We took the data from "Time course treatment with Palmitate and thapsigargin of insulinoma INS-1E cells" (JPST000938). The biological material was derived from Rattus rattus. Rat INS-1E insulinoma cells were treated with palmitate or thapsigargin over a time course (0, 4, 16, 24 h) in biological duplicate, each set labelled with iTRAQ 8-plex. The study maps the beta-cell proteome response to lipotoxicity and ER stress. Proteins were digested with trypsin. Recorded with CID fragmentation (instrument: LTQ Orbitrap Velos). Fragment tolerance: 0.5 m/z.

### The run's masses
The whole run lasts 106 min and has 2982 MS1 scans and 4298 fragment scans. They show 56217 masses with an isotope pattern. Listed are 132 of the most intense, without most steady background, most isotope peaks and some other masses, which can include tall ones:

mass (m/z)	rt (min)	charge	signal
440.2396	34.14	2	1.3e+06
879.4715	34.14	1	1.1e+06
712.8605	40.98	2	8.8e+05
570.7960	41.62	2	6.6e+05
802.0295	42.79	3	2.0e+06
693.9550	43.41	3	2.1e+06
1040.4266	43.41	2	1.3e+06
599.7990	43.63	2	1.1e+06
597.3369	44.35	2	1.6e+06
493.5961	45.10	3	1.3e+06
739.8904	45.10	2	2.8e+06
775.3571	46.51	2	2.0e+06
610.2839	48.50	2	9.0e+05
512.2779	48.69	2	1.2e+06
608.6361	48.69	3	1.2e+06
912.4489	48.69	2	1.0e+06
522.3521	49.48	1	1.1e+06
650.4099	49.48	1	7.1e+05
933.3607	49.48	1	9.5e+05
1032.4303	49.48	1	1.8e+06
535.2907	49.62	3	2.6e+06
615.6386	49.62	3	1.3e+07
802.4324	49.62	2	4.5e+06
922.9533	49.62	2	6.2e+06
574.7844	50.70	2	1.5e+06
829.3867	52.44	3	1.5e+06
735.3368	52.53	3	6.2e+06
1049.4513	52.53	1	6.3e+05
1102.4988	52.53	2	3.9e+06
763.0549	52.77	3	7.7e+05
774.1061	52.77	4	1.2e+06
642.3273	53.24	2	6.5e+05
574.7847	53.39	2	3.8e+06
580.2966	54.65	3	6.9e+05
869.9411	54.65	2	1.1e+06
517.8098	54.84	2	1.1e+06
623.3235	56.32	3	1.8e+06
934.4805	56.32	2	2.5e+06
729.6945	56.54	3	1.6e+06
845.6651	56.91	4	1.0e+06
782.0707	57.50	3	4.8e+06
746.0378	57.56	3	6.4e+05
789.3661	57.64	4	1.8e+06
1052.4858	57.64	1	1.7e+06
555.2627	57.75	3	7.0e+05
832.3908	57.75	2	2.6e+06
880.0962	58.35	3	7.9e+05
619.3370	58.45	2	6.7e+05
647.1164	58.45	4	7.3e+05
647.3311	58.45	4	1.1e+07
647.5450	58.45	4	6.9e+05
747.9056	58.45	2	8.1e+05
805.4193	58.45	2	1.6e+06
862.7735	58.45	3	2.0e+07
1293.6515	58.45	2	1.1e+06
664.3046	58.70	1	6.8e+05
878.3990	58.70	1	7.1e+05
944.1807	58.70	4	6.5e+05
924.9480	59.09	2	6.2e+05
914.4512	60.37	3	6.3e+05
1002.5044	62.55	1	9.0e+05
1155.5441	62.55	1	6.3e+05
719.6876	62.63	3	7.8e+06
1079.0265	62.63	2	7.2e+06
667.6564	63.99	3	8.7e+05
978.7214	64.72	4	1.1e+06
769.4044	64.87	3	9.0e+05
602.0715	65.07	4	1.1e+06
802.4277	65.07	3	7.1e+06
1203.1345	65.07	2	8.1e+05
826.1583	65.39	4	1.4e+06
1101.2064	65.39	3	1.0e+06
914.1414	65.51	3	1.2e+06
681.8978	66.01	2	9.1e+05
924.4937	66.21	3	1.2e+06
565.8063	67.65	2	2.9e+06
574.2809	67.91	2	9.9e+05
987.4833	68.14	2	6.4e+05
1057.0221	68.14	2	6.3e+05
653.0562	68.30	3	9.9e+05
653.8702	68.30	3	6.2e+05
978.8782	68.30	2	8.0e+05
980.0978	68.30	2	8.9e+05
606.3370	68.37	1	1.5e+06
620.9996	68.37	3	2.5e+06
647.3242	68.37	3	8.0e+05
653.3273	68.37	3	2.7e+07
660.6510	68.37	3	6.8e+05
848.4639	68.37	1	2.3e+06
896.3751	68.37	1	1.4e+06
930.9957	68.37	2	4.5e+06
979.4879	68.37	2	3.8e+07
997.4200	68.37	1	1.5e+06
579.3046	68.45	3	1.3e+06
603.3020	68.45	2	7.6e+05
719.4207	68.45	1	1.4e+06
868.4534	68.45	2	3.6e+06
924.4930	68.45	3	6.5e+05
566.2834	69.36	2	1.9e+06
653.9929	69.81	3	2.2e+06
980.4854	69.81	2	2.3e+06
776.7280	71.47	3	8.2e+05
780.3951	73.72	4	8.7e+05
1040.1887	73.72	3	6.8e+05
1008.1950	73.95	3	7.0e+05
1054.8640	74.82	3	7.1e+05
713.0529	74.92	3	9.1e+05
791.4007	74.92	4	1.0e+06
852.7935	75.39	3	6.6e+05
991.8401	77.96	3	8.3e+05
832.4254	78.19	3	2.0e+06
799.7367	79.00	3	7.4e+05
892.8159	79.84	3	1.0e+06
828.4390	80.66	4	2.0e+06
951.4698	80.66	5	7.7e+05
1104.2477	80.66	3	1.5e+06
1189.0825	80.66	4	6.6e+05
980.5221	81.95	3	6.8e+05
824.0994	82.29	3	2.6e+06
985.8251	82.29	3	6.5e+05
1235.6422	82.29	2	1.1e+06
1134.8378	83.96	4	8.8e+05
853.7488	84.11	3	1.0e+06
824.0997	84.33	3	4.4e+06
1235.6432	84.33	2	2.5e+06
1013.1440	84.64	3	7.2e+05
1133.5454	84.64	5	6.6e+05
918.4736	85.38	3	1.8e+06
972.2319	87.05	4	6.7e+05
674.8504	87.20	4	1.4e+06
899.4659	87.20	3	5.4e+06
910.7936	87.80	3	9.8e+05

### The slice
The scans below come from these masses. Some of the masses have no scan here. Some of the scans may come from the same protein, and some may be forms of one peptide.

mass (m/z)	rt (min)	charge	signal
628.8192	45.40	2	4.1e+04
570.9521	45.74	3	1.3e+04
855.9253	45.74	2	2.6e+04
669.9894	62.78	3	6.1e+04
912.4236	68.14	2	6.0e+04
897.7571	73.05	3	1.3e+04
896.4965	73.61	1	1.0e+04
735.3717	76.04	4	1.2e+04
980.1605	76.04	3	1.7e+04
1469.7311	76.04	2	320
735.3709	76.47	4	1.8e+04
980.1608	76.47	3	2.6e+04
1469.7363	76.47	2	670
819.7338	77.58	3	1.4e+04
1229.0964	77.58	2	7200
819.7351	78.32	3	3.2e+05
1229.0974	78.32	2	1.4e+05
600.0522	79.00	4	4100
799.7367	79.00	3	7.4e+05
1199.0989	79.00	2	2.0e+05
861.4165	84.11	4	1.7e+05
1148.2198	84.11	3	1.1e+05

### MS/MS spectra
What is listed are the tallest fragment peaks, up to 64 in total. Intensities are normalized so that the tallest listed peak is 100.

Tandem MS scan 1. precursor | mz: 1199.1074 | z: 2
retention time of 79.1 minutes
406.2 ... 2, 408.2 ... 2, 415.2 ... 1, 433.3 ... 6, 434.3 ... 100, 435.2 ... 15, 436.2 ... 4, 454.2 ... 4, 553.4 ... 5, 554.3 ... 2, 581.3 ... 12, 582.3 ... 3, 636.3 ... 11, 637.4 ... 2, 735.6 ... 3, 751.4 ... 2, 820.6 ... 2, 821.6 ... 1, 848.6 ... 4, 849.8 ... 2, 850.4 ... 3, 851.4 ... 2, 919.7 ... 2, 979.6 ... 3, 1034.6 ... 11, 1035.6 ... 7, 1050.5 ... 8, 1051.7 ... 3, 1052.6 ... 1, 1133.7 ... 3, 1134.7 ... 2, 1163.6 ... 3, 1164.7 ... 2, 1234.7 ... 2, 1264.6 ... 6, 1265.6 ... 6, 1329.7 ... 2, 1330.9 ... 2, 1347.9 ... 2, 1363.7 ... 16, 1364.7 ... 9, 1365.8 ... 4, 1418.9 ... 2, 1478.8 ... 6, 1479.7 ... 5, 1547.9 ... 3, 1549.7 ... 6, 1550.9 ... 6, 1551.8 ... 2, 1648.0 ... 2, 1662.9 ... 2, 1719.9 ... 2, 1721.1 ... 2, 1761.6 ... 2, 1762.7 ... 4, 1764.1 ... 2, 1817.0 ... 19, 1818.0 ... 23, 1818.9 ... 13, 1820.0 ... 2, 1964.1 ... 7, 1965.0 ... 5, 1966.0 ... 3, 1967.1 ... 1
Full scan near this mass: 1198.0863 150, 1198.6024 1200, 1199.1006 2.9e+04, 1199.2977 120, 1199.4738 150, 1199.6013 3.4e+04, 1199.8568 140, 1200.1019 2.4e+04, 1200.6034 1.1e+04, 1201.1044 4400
Ions assigned:
636.3 → y5
751.4 → y6
850.4 → y7
979.6 → y8
1050.5 → y9
1163.6 → y10
1264.6 → y11
1363.7 → y12
1478.8 → y13
1549.7 → y14
1662.9 → y15
1719.9 → y16
1817.0 → y17
1964.1 → y18
434.3 → b1
581.3 → b2
735.6 → b4
848.6 → b5
919.7 → b6
1034.6 → b7
1133.7 → b8
1234.7 → b9
1347.9 → b10
1418.9 → b11
1547.9 → b12
406.2 → a1
553.4 → a2
435.2 → b1 13C
637.4 → y5 13C
851.4 → y7 13C
1035.6 → b7 13C
1051.7 → y9 13C
1134.7 → b8 13C
1164.7 → y10 13C
1265.6 → y11 13C
1364.7 → y12 13C
1479.7 → y13 13C
1550.9 → y14 13C
1721.1 → y16 13C
1818.0 → y17 13C
1965.0 → y18 13C
Shortlist:
1. [iTRAQ8plex]-EFPGLADVTIAEVDC[Carbamidomethyl]TAER (90%)
From: protein disulfide-isomerase (Txndc5, A0ABK0M279, Rattus norvegicus)

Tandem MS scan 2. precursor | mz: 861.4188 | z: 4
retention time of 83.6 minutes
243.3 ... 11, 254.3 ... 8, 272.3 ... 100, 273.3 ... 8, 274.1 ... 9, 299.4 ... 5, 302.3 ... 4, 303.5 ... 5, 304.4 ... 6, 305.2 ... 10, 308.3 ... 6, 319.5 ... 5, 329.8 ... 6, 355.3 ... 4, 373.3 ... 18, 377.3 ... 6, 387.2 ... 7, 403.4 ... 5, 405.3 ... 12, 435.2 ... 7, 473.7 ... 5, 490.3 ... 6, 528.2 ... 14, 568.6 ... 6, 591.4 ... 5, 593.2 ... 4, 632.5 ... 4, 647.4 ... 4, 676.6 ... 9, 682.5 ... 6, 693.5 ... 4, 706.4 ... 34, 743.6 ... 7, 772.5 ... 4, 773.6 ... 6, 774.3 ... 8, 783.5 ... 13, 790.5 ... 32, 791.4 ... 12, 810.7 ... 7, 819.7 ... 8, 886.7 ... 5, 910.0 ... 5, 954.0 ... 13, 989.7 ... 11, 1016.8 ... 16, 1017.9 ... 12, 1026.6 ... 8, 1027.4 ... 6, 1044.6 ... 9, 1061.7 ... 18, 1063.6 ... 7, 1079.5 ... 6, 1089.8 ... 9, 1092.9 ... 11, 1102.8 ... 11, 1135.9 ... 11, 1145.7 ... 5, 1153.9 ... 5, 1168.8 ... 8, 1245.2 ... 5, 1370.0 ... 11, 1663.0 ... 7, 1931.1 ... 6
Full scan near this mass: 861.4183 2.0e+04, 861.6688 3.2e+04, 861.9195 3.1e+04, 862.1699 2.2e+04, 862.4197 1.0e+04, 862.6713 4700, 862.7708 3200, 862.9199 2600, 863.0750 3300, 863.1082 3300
Ions assigned:
272.3 → y2
387.2 → y3
591.4 → y5
706.4 → y6
819.7 → y7
1061.7 → y9
1145.7 → y19(2+)
682.5 → b3
810.7 → b5
1153.9 → b9
254.3 → y2-H2O
1044.6 → y9-NH3
Shortlist:
1. [iTRAQ8plex]-FDDGAGGDNEVQRTM[Oxidation]LELINQLDGFDPR (90%)
From: 26S proteasome regulatory subunit 7 (Psmc2, Q63347, Rattus norvegicus)

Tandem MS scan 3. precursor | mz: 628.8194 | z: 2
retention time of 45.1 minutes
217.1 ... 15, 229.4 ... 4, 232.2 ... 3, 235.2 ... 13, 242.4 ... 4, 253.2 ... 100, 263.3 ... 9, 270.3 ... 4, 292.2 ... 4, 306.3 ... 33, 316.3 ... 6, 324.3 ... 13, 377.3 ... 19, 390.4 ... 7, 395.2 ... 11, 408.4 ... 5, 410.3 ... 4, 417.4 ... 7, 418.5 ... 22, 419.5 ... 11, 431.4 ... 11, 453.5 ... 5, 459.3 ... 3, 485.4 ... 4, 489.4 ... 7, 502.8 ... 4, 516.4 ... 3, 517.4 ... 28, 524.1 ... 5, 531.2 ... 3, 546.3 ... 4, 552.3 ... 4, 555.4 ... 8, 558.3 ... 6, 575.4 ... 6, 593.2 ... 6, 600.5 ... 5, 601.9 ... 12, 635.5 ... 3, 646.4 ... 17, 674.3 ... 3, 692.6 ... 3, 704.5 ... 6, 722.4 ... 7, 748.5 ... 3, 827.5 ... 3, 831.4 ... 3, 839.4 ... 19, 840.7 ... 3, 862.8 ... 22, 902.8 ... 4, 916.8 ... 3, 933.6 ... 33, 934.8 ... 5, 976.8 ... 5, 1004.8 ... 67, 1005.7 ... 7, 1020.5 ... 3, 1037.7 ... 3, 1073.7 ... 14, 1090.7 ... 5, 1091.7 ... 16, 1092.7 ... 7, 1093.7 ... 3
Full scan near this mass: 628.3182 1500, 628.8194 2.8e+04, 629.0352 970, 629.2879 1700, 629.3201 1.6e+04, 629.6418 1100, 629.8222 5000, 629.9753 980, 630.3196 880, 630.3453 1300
Ions assigned:
253.2 → y2
324.3 → y3
395.2 → y4
839.4 → y8
418.5 → b1
517.4 → b2
646.4 → b3
862.8 → b5
933.6 → b6
1004.8 → b7
1091.7 → b8
235.2 → y2-H2O
306.3 → y3-H2O
377.3 → y4-H2O
722.4 → y7-H2O
1073.7 → b8-H2O
390.4 → a1
489.4 → a2
1005.7 → b7 13C
1092.7 → b8 13C
Shortlist:
1. [iTRAQ8plex]-IVESEAASM[Oxidation] (99%)
From: 26S proteasome non-ATPase regulatory subunit 10 (Psmd10, A0A8I5ZXW8, Rattus norvegicus)

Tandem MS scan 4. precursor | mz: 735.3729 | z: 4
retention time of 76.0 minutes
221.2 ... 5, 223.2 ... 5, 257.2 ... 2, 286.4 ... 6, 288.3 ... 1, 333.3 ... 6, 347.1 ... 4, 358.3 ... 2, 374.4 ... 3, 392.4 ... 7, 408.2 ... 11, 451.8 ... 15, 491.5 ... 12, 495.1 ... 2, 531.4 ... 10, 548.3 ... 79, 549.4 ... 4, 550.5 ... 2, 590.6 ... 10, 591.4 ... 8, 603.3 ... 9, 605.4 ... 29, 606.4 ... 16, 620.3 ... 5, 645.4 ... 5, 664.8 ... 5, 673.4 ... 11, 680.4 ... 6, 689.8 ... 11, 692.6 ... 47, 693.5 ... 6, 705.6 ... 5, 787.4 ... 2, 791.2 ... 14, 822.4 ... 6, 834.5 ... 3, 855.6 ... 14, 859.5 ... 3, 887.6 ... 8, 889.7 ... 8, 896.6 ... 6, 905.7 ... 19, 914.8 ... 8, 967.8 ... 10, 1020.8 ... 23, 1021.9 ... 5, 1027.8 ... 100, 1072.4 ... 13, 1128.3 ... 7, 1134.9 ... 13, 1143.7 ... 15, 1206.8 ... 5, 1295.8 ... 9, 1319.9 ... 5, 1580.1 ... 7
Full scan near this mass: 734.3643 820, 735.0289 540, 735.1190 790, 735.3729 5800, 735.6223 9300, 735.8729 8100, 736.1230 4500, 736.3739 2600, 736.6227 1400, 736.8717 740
Ions assigned:
548.3 → y2
605.4 → y3
692.6 → y4
347.1 → y4(2+)
855.6 → y5
392.4 → b1
491.5 → b2
590.6 → b3
705.6 → b4
905.7 → b6
1020.8 → b7
531.4 → y2-NH3
967.8 → y6-NH3
887.6 → b6-H2O
1580.1 → b12-H2O
549.4 → y2 13C
693.5 → y4 13C
1021.9 → b7 13C
Shortlist:
1. [iTRAQ8plex]-SVVDSLDIESM[Oxidation]TIEDEYSGPK[iTRAQ8plex] (99%)
From: Serine/threonine-protein phosphatase 5 (Ppp5c, P53042, Rattus norvegicus)

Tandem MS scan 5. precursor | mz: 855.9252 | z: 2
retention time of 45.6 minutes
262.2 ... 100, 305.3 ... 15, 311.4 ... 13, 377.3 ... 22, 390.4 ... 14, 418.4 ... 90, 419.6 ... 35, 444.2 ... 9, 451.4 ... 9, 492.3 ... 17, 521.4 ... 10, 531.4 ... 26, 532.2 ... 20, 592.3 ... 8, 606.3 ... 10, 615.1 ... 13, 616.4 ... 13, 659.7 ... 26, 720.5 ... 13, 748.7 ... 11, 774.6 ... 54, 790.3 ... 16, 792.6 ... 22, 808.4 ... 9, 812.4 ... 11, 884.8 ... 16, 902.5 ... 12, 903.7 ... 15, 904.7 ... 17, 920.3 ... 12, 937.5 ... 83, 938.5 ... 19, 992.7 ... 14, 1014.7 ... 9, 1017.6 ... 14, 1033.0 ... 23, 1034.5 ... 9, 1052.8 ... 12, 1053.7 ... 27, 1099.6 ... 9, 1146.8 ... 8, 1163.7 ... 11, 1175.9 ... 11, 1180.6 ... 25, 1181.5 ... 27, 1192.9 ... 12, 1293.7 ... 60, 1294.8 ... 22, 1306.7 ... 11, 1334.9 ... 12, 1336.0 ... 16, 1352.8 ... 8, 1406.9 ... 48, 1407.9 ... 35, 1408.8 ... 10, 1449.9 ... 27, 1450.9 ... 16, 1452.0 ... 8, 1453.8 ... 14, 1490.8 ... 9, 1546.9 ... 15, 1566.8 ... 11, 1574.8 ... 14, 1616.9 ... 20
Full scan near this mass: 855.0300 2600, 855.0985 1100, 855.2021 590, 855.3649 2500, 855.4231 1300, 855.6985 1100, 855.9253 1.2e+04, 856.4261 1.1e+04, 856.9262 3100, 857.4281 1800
Ions assigned:
262.2 → y2
377.3 → y3
492.3 → y4
808.4 → y7
937.5 → y8
1180.6 → y10
1293.7 → y11
418.4 → b1
531.4 → b2
659.7 → b3
774.6 → b4
903.7 → b5
1334.9 → b9
1449.9 → b10
1034.5 → y9-H2O
1014.7 → b6-NH3
390.4 → a1
938.5 → y8 13C
1294.8 → y11 13C
1450.9 → b10 13C
Shortlist:
1. [iTRAQ8plex]-LLQDEQSTDDSR (99%)
From: Coiled coil domain containing 88A (Ccdc88a, A0ABK0LW68, Rattus norvegicus)

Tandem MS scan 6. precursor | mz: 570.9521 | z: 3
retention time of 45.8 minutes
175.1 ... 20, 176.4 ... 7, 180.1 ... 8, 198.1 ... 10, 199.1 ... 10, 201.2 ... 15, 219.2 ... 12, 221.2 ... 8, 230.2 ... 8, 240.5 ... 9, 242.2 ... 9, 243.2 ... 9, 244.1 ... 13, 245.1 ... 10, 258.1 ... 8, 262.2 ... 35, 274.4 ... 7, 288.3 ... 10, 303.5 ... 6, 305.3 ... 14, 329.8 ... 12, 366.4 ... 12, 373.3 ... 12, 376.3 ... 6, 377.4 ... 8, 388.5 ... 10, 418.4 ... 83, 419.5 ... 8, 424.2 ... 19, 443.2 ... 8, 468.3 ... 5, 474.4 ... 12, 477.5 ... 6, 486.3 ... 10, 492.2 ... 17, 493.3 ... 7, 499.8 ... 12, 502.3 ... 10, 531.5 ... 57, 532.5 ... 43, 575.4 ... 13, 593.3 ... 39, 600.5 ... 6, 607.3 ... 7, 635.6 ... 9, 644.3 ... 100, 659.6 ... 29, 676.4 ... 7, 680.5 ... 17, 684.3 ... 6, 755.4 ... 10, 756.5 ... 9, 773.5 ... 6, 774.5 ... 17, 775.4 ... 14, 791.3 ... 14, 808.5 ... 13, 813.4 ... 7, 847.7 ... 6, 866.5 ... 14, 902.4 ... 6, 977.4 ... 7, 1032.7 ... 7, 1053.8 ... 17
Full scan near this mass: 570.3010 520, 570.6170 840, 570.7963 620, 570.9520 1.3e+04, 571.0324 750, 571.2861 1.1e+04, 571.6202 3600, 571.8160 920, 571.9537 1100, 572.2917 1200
Same neutral mass as scan 5, at another charge and at about the same time. Recurring here: scan 5's b1, b2, b4, y2, y4 and y7.
Ions assigned:
175.1 → y1
262.2 → y2
492.2 → y4
593.3 → y5
680.5 → y6
808.5 → y7
418.4 → b1
531.5 → b2
774.5 → b4
575.4 → y5-H2O
791.3 → y7-NH3
419.5 → b1 13C
493.3 → y4 13C
Shortlist:
1. [iTRAQ8plex]-LLQDEQSTDDSR (99%)
From: Coiled coil domain containing 88A (Ccdc88a, A0ABK0LW68, Rattus norvegicus)

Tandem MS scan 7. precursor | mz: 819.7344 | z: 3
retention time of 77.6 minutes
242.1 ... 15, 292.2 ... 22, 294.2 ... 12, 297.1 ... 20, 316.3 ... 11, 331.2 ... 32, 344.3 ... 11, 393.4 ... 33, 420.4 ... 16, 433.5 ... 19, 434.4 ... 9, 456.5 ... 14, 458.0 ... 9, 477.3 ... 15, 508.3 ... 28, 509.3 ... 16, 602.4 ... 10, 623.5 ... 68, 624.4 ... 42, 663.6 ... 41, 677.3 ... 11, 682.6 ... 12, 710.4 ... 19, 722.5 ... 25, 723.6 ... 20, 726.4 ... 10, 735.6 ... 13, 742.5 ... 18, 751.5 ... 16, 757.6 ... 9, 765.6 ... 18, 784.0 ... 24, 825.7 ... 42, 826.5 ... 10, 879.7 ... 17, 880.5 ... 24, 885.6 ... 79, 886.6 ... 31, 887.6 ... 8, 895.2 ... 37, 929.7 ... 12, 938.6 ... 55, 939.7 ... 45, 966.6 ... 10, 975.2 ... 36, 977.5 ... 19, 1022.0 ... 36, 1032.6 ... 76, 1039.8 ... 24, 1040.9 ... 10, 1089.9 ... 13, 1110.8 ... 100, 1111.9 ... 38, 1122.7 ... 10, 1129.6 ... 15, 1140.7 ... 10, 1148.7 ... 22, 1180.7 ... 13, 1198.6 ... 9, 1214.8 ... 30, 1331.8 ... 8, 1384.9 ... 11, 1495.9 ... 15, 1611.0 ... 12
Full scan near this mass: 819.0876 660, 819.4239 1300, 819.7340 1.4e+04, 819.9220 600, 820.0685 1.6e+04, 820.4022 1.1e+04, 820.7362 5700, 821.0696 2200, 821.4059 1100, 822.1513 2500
Ions assigned:
393.4 → y3
508.3 → y4
623.5 → y5
722.5 → y6
885.6 → y7
1032.6 → y8
825.7 → b4
938.6 → b5
1039.8 → b6
1110.8 → b7
1129.6 → y9-NH3
751.5 → y13-H2O(2+)
966.6 → b14-H2O(2+)
682.6 → a3
826.5 → b4 13C
886.6 → y7 13C
1040.9 → b6 13C
1111.9 → b7 13C
Shortlist:
1. [iTRAQ8plex]-EYLDLTASNNFYVDDFAR (99%)
From: UDP-glucose:glycoprotein glucosyltransferase 1 (Uggt1, Q9JLA3, Rattus norvegicus)

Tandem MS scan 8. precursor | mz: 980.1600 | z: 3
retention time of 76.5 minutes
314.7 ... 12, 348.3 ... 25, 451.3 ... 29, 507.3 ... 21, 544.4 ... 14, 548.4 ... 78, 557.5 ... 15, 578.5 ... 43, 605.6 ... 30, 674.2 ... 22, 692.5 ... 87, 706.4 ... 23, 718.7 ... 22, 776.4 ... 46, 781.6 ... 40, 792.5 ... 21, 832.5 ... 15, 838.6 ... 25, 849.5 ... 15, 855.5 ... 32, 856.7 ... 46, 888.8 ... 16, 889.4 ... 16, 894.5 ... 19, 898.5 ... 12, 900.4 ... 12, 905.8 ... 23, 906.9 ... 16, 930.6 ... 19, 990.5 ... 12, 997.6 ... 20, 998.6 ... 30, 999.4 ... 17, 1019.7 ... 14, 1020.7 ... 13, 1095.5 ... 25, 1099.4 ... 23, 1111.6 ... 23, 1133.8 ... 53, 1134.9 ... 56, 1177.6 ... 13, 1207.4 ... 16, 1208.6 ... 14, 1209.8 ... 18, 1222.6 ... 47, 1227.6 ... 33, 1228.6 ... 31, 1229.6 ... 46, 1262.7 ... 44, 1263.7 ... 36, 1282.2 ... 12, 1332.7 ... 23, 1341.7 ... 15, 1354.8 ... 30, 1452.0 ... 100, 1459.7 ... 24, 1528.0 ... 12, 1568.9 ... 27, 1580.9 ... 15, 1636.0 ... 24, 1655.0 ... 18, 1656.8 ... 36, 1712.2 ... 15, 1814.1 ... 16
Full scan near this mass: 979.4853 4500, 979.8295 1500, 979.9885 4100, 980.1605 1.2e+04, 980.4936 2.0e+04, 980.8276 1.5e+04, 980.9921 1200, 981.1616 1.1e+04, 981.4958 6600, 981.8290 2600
Same neutral mass as scan 4, in a different charge state. Shared peaks include scan 4's y2, y4 and y5.
Ions assigned:
451.3 → y1
548.4 → y2
692.5 → y4
855.5 → y5
1228.6 → y8
1341.7 → y9
792.5 → b5
1133.8 → b8
1262.7 → b9
894.5 → y13-H2O(2+)
1263.7 → b9 13C
Shortlist:
1. [iTRAQ8plex]-SVVDSLDIESM[Oxidation]TIEDEYSGPK[iTRAQ8plex] (99%)
From: Serine/threonine-protein phosphatase 5 (Ppp5c, P53042, Rattus norvegicus)

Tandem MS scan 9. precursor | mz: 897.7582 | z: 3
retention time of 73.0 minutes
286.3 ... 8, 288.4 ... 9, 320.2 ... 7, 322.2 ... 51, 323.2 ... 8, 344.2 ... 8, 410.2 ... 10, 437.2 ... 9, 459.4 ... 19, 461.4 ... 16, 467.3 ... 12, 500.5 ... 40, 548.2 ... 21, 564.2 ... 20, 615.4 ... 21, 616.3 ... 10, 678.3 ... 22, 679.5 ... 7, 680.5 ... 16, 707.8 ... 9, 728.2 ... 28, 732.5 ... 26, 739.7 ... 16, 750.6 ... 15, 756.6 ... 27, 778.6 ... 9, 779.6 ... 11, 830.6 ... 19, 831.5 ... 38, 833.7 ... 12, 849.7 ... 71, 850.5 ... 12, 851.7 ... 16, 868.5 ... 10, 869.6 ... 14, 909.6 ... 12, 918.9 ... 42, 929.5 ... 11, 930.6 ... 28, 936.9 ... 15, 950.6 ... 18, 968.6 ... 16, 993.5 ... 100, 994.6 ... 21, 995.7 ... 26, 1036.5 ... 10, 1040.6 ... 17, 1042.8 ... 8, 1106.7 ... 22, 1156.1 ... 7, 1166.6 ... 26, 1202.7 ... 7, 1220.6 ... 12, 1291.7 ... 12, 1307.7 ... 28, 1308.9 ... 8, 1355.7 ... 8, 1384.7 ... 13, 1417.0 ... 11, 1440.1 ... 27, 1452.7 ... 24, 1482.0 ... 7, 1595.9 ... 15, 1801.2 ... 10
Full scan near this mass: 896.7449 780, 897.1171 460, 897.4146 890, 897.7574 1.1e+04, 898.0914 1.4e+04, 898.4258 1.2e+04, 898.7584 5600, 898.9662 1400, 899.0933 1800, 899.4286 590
Ions assigned:
322.2 → y2
564.2 → y4
778.6 → y6
849.7 → y7
993.5 → y9
1106.7 → y10
1220.6 → y11
1307.7 → y12
461.4 → b1
548.2 → b2
750.6 → b4
1384.7 → b10
831.5 → y7-H2O
1202.7 → y11-H2O
732.5 → b4-H2O
830.6 → b5-NH3
500.5 → b7-H2O(2+)
869.6 → b14-H2O(2+)
850.5 → y7 13C
994.6 → y9 13C
1308.9 → y12 13C
Shortlist:
1. [iTRAQ8plex]-RSSDPLGDT[Phospho]ASNLGSAVDELM[Oxidation]R (15%)
2. [iTRAQ8plex]-RSS[Phospho]DPLGDTASNLGSAVDELM[Oxidation]R (10%)
3. [iTRAQ8plex]-RS[Phospho]SDPLGDTASNLGSAVDELM[Oxidation]R (10%)
4. [iTRAQ8plex]-RSSDPLGDTAS[Phospho]NLGSAVDELM[Oxidation]R (5%)
The site of the modification is ambiguous.
From: E3 ubiquitin-protein ligase HUWE1 (Huwe1, P51593, Rattus norvegicus), if the peptide is right

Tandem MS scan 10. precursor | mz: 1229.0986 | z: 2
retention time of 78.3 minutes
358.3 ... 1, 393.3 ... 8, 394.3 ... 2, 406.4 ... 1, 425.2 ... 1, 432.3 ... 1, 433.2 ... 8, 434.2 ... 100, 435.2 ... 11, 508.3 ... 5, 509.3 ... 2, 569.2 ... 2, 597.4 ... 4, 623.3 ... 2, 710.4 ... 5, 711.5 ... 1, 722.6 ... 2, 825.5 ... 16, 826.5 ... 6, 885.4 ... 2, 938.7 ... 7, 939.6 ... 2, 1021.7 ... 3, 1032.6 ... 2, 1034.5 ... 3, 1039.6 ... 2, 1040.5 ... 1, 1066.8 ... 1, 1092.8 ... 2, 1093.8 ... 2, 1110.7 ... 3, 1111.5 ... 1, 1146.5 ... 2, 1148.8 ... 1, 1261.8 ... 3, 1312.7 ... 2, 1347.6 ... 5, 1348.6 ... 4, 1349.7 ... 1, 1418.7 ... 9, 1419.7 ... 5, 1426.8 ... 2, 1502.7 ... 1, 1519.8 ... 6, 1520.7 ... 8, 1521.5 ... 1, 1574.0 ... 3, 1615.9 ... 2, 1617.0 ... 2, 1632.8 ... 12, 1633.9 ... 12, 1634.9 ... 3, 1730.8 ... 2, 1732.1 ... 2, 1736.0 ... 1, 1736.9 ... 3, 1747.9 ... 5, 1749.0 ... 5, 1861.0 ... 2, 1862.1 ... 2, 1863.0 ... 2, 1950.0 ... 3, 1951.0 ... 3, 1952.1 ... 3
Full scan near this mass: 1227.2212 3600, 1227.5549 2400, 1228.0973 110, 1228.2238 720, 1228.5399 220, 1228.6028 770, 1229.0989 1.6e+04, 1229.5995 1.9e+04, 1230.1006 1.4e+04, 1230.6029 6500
The same neutral mass as scan 7, in a different charge state. The peaks in common include that scan's b4, b5, b7, y3, y4, y5 and y8.
Ions assigned:
393.3 → y3
508.3 → y4
623.3 → y5
1032.6 → y8
1347.6 → y11
1418.7 → y12
1519.8 → y13
1632.8 → y14
1747.9 → y15
1861.0 → y16
434.2 → b1
597.4 → b2
710.4 → b3
825.5 → b4
938.7 → b5
1110.7 → b7
1736.0 → b12
1950.0 → b14
1615.9 → y14-NH3
1021.7 → b6-H2O
406.4 → a1
394.3 → y3 13C
435.2 → b1 13C
711.5 → b3 13C
826.5 → b4 13C
939.6 → b5 13C
1348.6 → y11 13C
1419.7 → y12 13C
1617.0 → y14-NH3 13C
1633.9 → y14 13C
1749.0 → y15 13C
1862.1 → y16 13C
1951.0 → b14 13C
Shortlist:
1. [iTRAQ8plex]-EYLDLTASNNFYVDDFAR (99%)
From: UDP-glucose:glycoprotein glucosyltransferase 1 (Uggt1, Q9JLA3, Rattus norvegicus)

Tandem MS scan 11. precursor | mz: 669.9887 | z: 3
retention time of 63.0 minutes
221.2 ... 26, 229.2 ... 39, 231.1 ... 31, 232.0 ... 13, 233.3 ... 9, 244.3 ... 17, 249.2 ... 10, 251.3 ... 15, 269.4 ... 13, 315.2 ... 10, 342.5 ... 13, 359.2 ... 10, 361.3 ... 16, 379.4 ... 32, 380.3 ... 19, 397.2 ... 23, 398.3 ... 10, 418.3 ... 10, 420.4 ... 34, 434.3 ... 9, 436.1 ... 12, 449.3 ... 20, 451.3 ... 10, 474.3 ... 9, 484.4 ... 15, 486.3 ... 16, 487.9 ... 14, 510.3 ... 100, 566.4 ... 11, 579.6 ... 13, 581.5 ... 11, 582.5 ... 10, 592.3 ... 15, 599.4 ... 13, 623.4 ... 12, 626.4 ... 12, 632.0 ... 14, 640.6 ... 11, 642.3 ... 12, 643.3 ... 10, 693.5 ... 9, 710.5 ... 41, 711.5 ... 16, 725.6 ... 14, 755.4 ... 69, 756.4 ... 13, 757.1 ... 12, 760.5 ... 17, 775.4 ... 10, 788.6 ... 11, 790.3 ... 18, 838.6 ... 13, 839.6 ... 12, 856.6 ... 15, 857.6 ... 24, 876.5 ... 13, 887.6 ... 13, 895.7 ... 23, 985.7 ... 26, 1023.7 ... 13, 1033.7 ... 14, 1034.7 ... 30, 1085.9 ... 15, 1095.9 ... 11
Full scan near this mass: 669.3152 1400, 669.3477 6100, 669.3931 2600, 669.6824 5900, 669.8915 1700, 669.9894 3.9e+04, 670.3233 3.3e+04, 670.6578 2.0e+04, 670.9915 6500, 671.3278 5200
Ions assigned:
269.4 → y2
397.2 → y3
510.3 → y4
581.5 → y5
710.5 → y6
838.6 → y7
895.7 → y8
1023.7 → y9
420.4 → b1
592.3 → b3
755.4 → b4
856.6 → b5
985.7 → b6
251.3 → y2-H2O
379.4 → y3-H2O
711.5 → y6 13C
756.4 → b4 13C
Shortlist:
1. [iTRAQ8plex]-DDGYTEQGQEALQHL (99%)
From: RILP-like protein 1 (Rilpl1, D3ZUQ0, Rattus norvegicus)

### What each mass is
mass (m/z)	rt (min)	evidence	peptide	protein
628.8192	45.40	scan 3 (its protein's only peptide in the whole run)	[iTRAQ8plex]-IVESEAASM[Oxidation]	Psmd10 (rests on one peptide)
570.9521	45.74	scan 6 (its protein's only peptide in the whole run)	[iTRAQ8plex]-LLQDEQSTDDSR	Ccdc88a (rests on one peptide)
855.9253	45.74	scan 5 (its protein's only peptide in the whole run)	[iTRAQ8plex]-LLQDEQSTDDSR	Ccdc88a (rests on one peptide)
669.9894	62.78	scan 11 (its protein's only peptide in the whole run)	[iTRAQ8plex]-DDGYTEQGQEALQHL	Rilpl1 (rests on one peptide)
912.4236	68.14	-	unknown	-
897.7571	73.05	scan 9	[iTRAQ8plex]-RSSDPLGDT[Phospho]ASNLGSAVDELM[Oxidation]R (only a guess)	Huwe1, if the peptide is right
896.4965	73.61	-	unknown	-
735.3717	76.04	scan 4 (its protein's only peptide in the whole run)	[iTRAQ8plex]-SVVDSLDIESM[Oxidation]TIEDEYSGPK[iTRAQ8plex]	Ppp5c (rests on one peptide)
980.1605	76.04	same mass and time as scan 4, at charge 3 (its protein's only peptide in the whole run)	[iTRAQ8plex]-SVVDSLDIESM[Oxidation]TIEDEYSGPK[iTRAQ8plex]	Ppp5c (rests on one peptide)
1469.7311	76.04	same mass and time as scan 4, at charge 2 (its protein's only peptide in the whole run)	[iTRAQ8plex]-SVVDSLDIESM[Oxidation]TIEDEYSGPK[iTRAQ8plex]	Ppp5c (rests on one peptide)
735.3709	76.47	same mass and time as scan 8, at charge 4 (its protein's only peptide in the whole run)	[iTRAQ8plex]-SVVDSLDIESM[Oxidation]TIEDEYSGPK[iTRAQ8plex]	Ppp5c (rests on one peptide)
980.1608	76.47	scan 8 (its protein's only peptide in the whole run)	[iTRAQ8plex]-SVVDSLDIESM[Oxidation]TIEDEYSGPK[iTRAQ8plex]	Ppp5c (rests on one peptide)
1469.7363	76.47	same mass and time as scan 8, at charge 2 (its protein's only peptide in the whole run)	[iTRAQ8plex]-SVVDSLDIESM[Oxidation]TIEDEYSGPK[iTRAQ8plex]	Ppp5c (rests on one peptide)
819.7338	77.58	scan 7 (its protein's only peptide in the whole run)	[iTRAQ8plex]-EYLDLTASNNFYVDDFAR	Uggt1 (rests on one peptide)
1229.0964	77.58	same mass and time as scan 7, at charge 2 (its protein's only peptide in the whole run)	[iTRAQ8plex]-EYLDLTASNNFYVDDFAR	Uggt1 (rests on one peptide)
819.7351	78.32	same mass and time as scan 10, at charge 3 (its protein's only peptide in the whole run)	[iTRAQ8plex]-EYLDLTASNNFYVDDFAR	Uggt1 (rests on one peptide)
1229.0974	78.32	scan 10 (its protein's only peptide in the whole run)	[iTRAQ8plex]-EYLDLTASNNFYVDDFAR	Uggt1 (rests on one peptide)
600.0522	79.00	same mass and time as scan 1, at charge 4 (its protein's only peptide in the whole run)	[iTRAQ8plex]-EFPGLADVTIAEVDC[Carbamidomethyl]TAER	Txndc5 (rests on one peptide)
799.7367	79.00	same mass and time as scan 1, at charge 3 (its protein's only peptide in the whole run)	[iTRAQ8plex]-EFPGLADVTIAEVDC[Carbamidomethyl]TAER	Txndc5 (rests on one peptide)
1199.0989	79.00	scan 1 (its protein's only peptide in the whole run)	[iTRAQ8plex]-EFPGLADVTIAEVDC[Carbamidomethyl]TAER	Txndc5 (rests on one peptide)
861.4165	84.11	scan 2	[iTRAQ8plex]-FDDGAGGDNEVQRTM[Oxidation]LELINQLDGFDPR	Psmc2
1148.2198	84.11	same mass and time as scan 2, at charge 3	[iTRAQ8plex]-FDDGAGGDNEVQRTM[Oxidation]LELINQLDGFDPR	Psmc2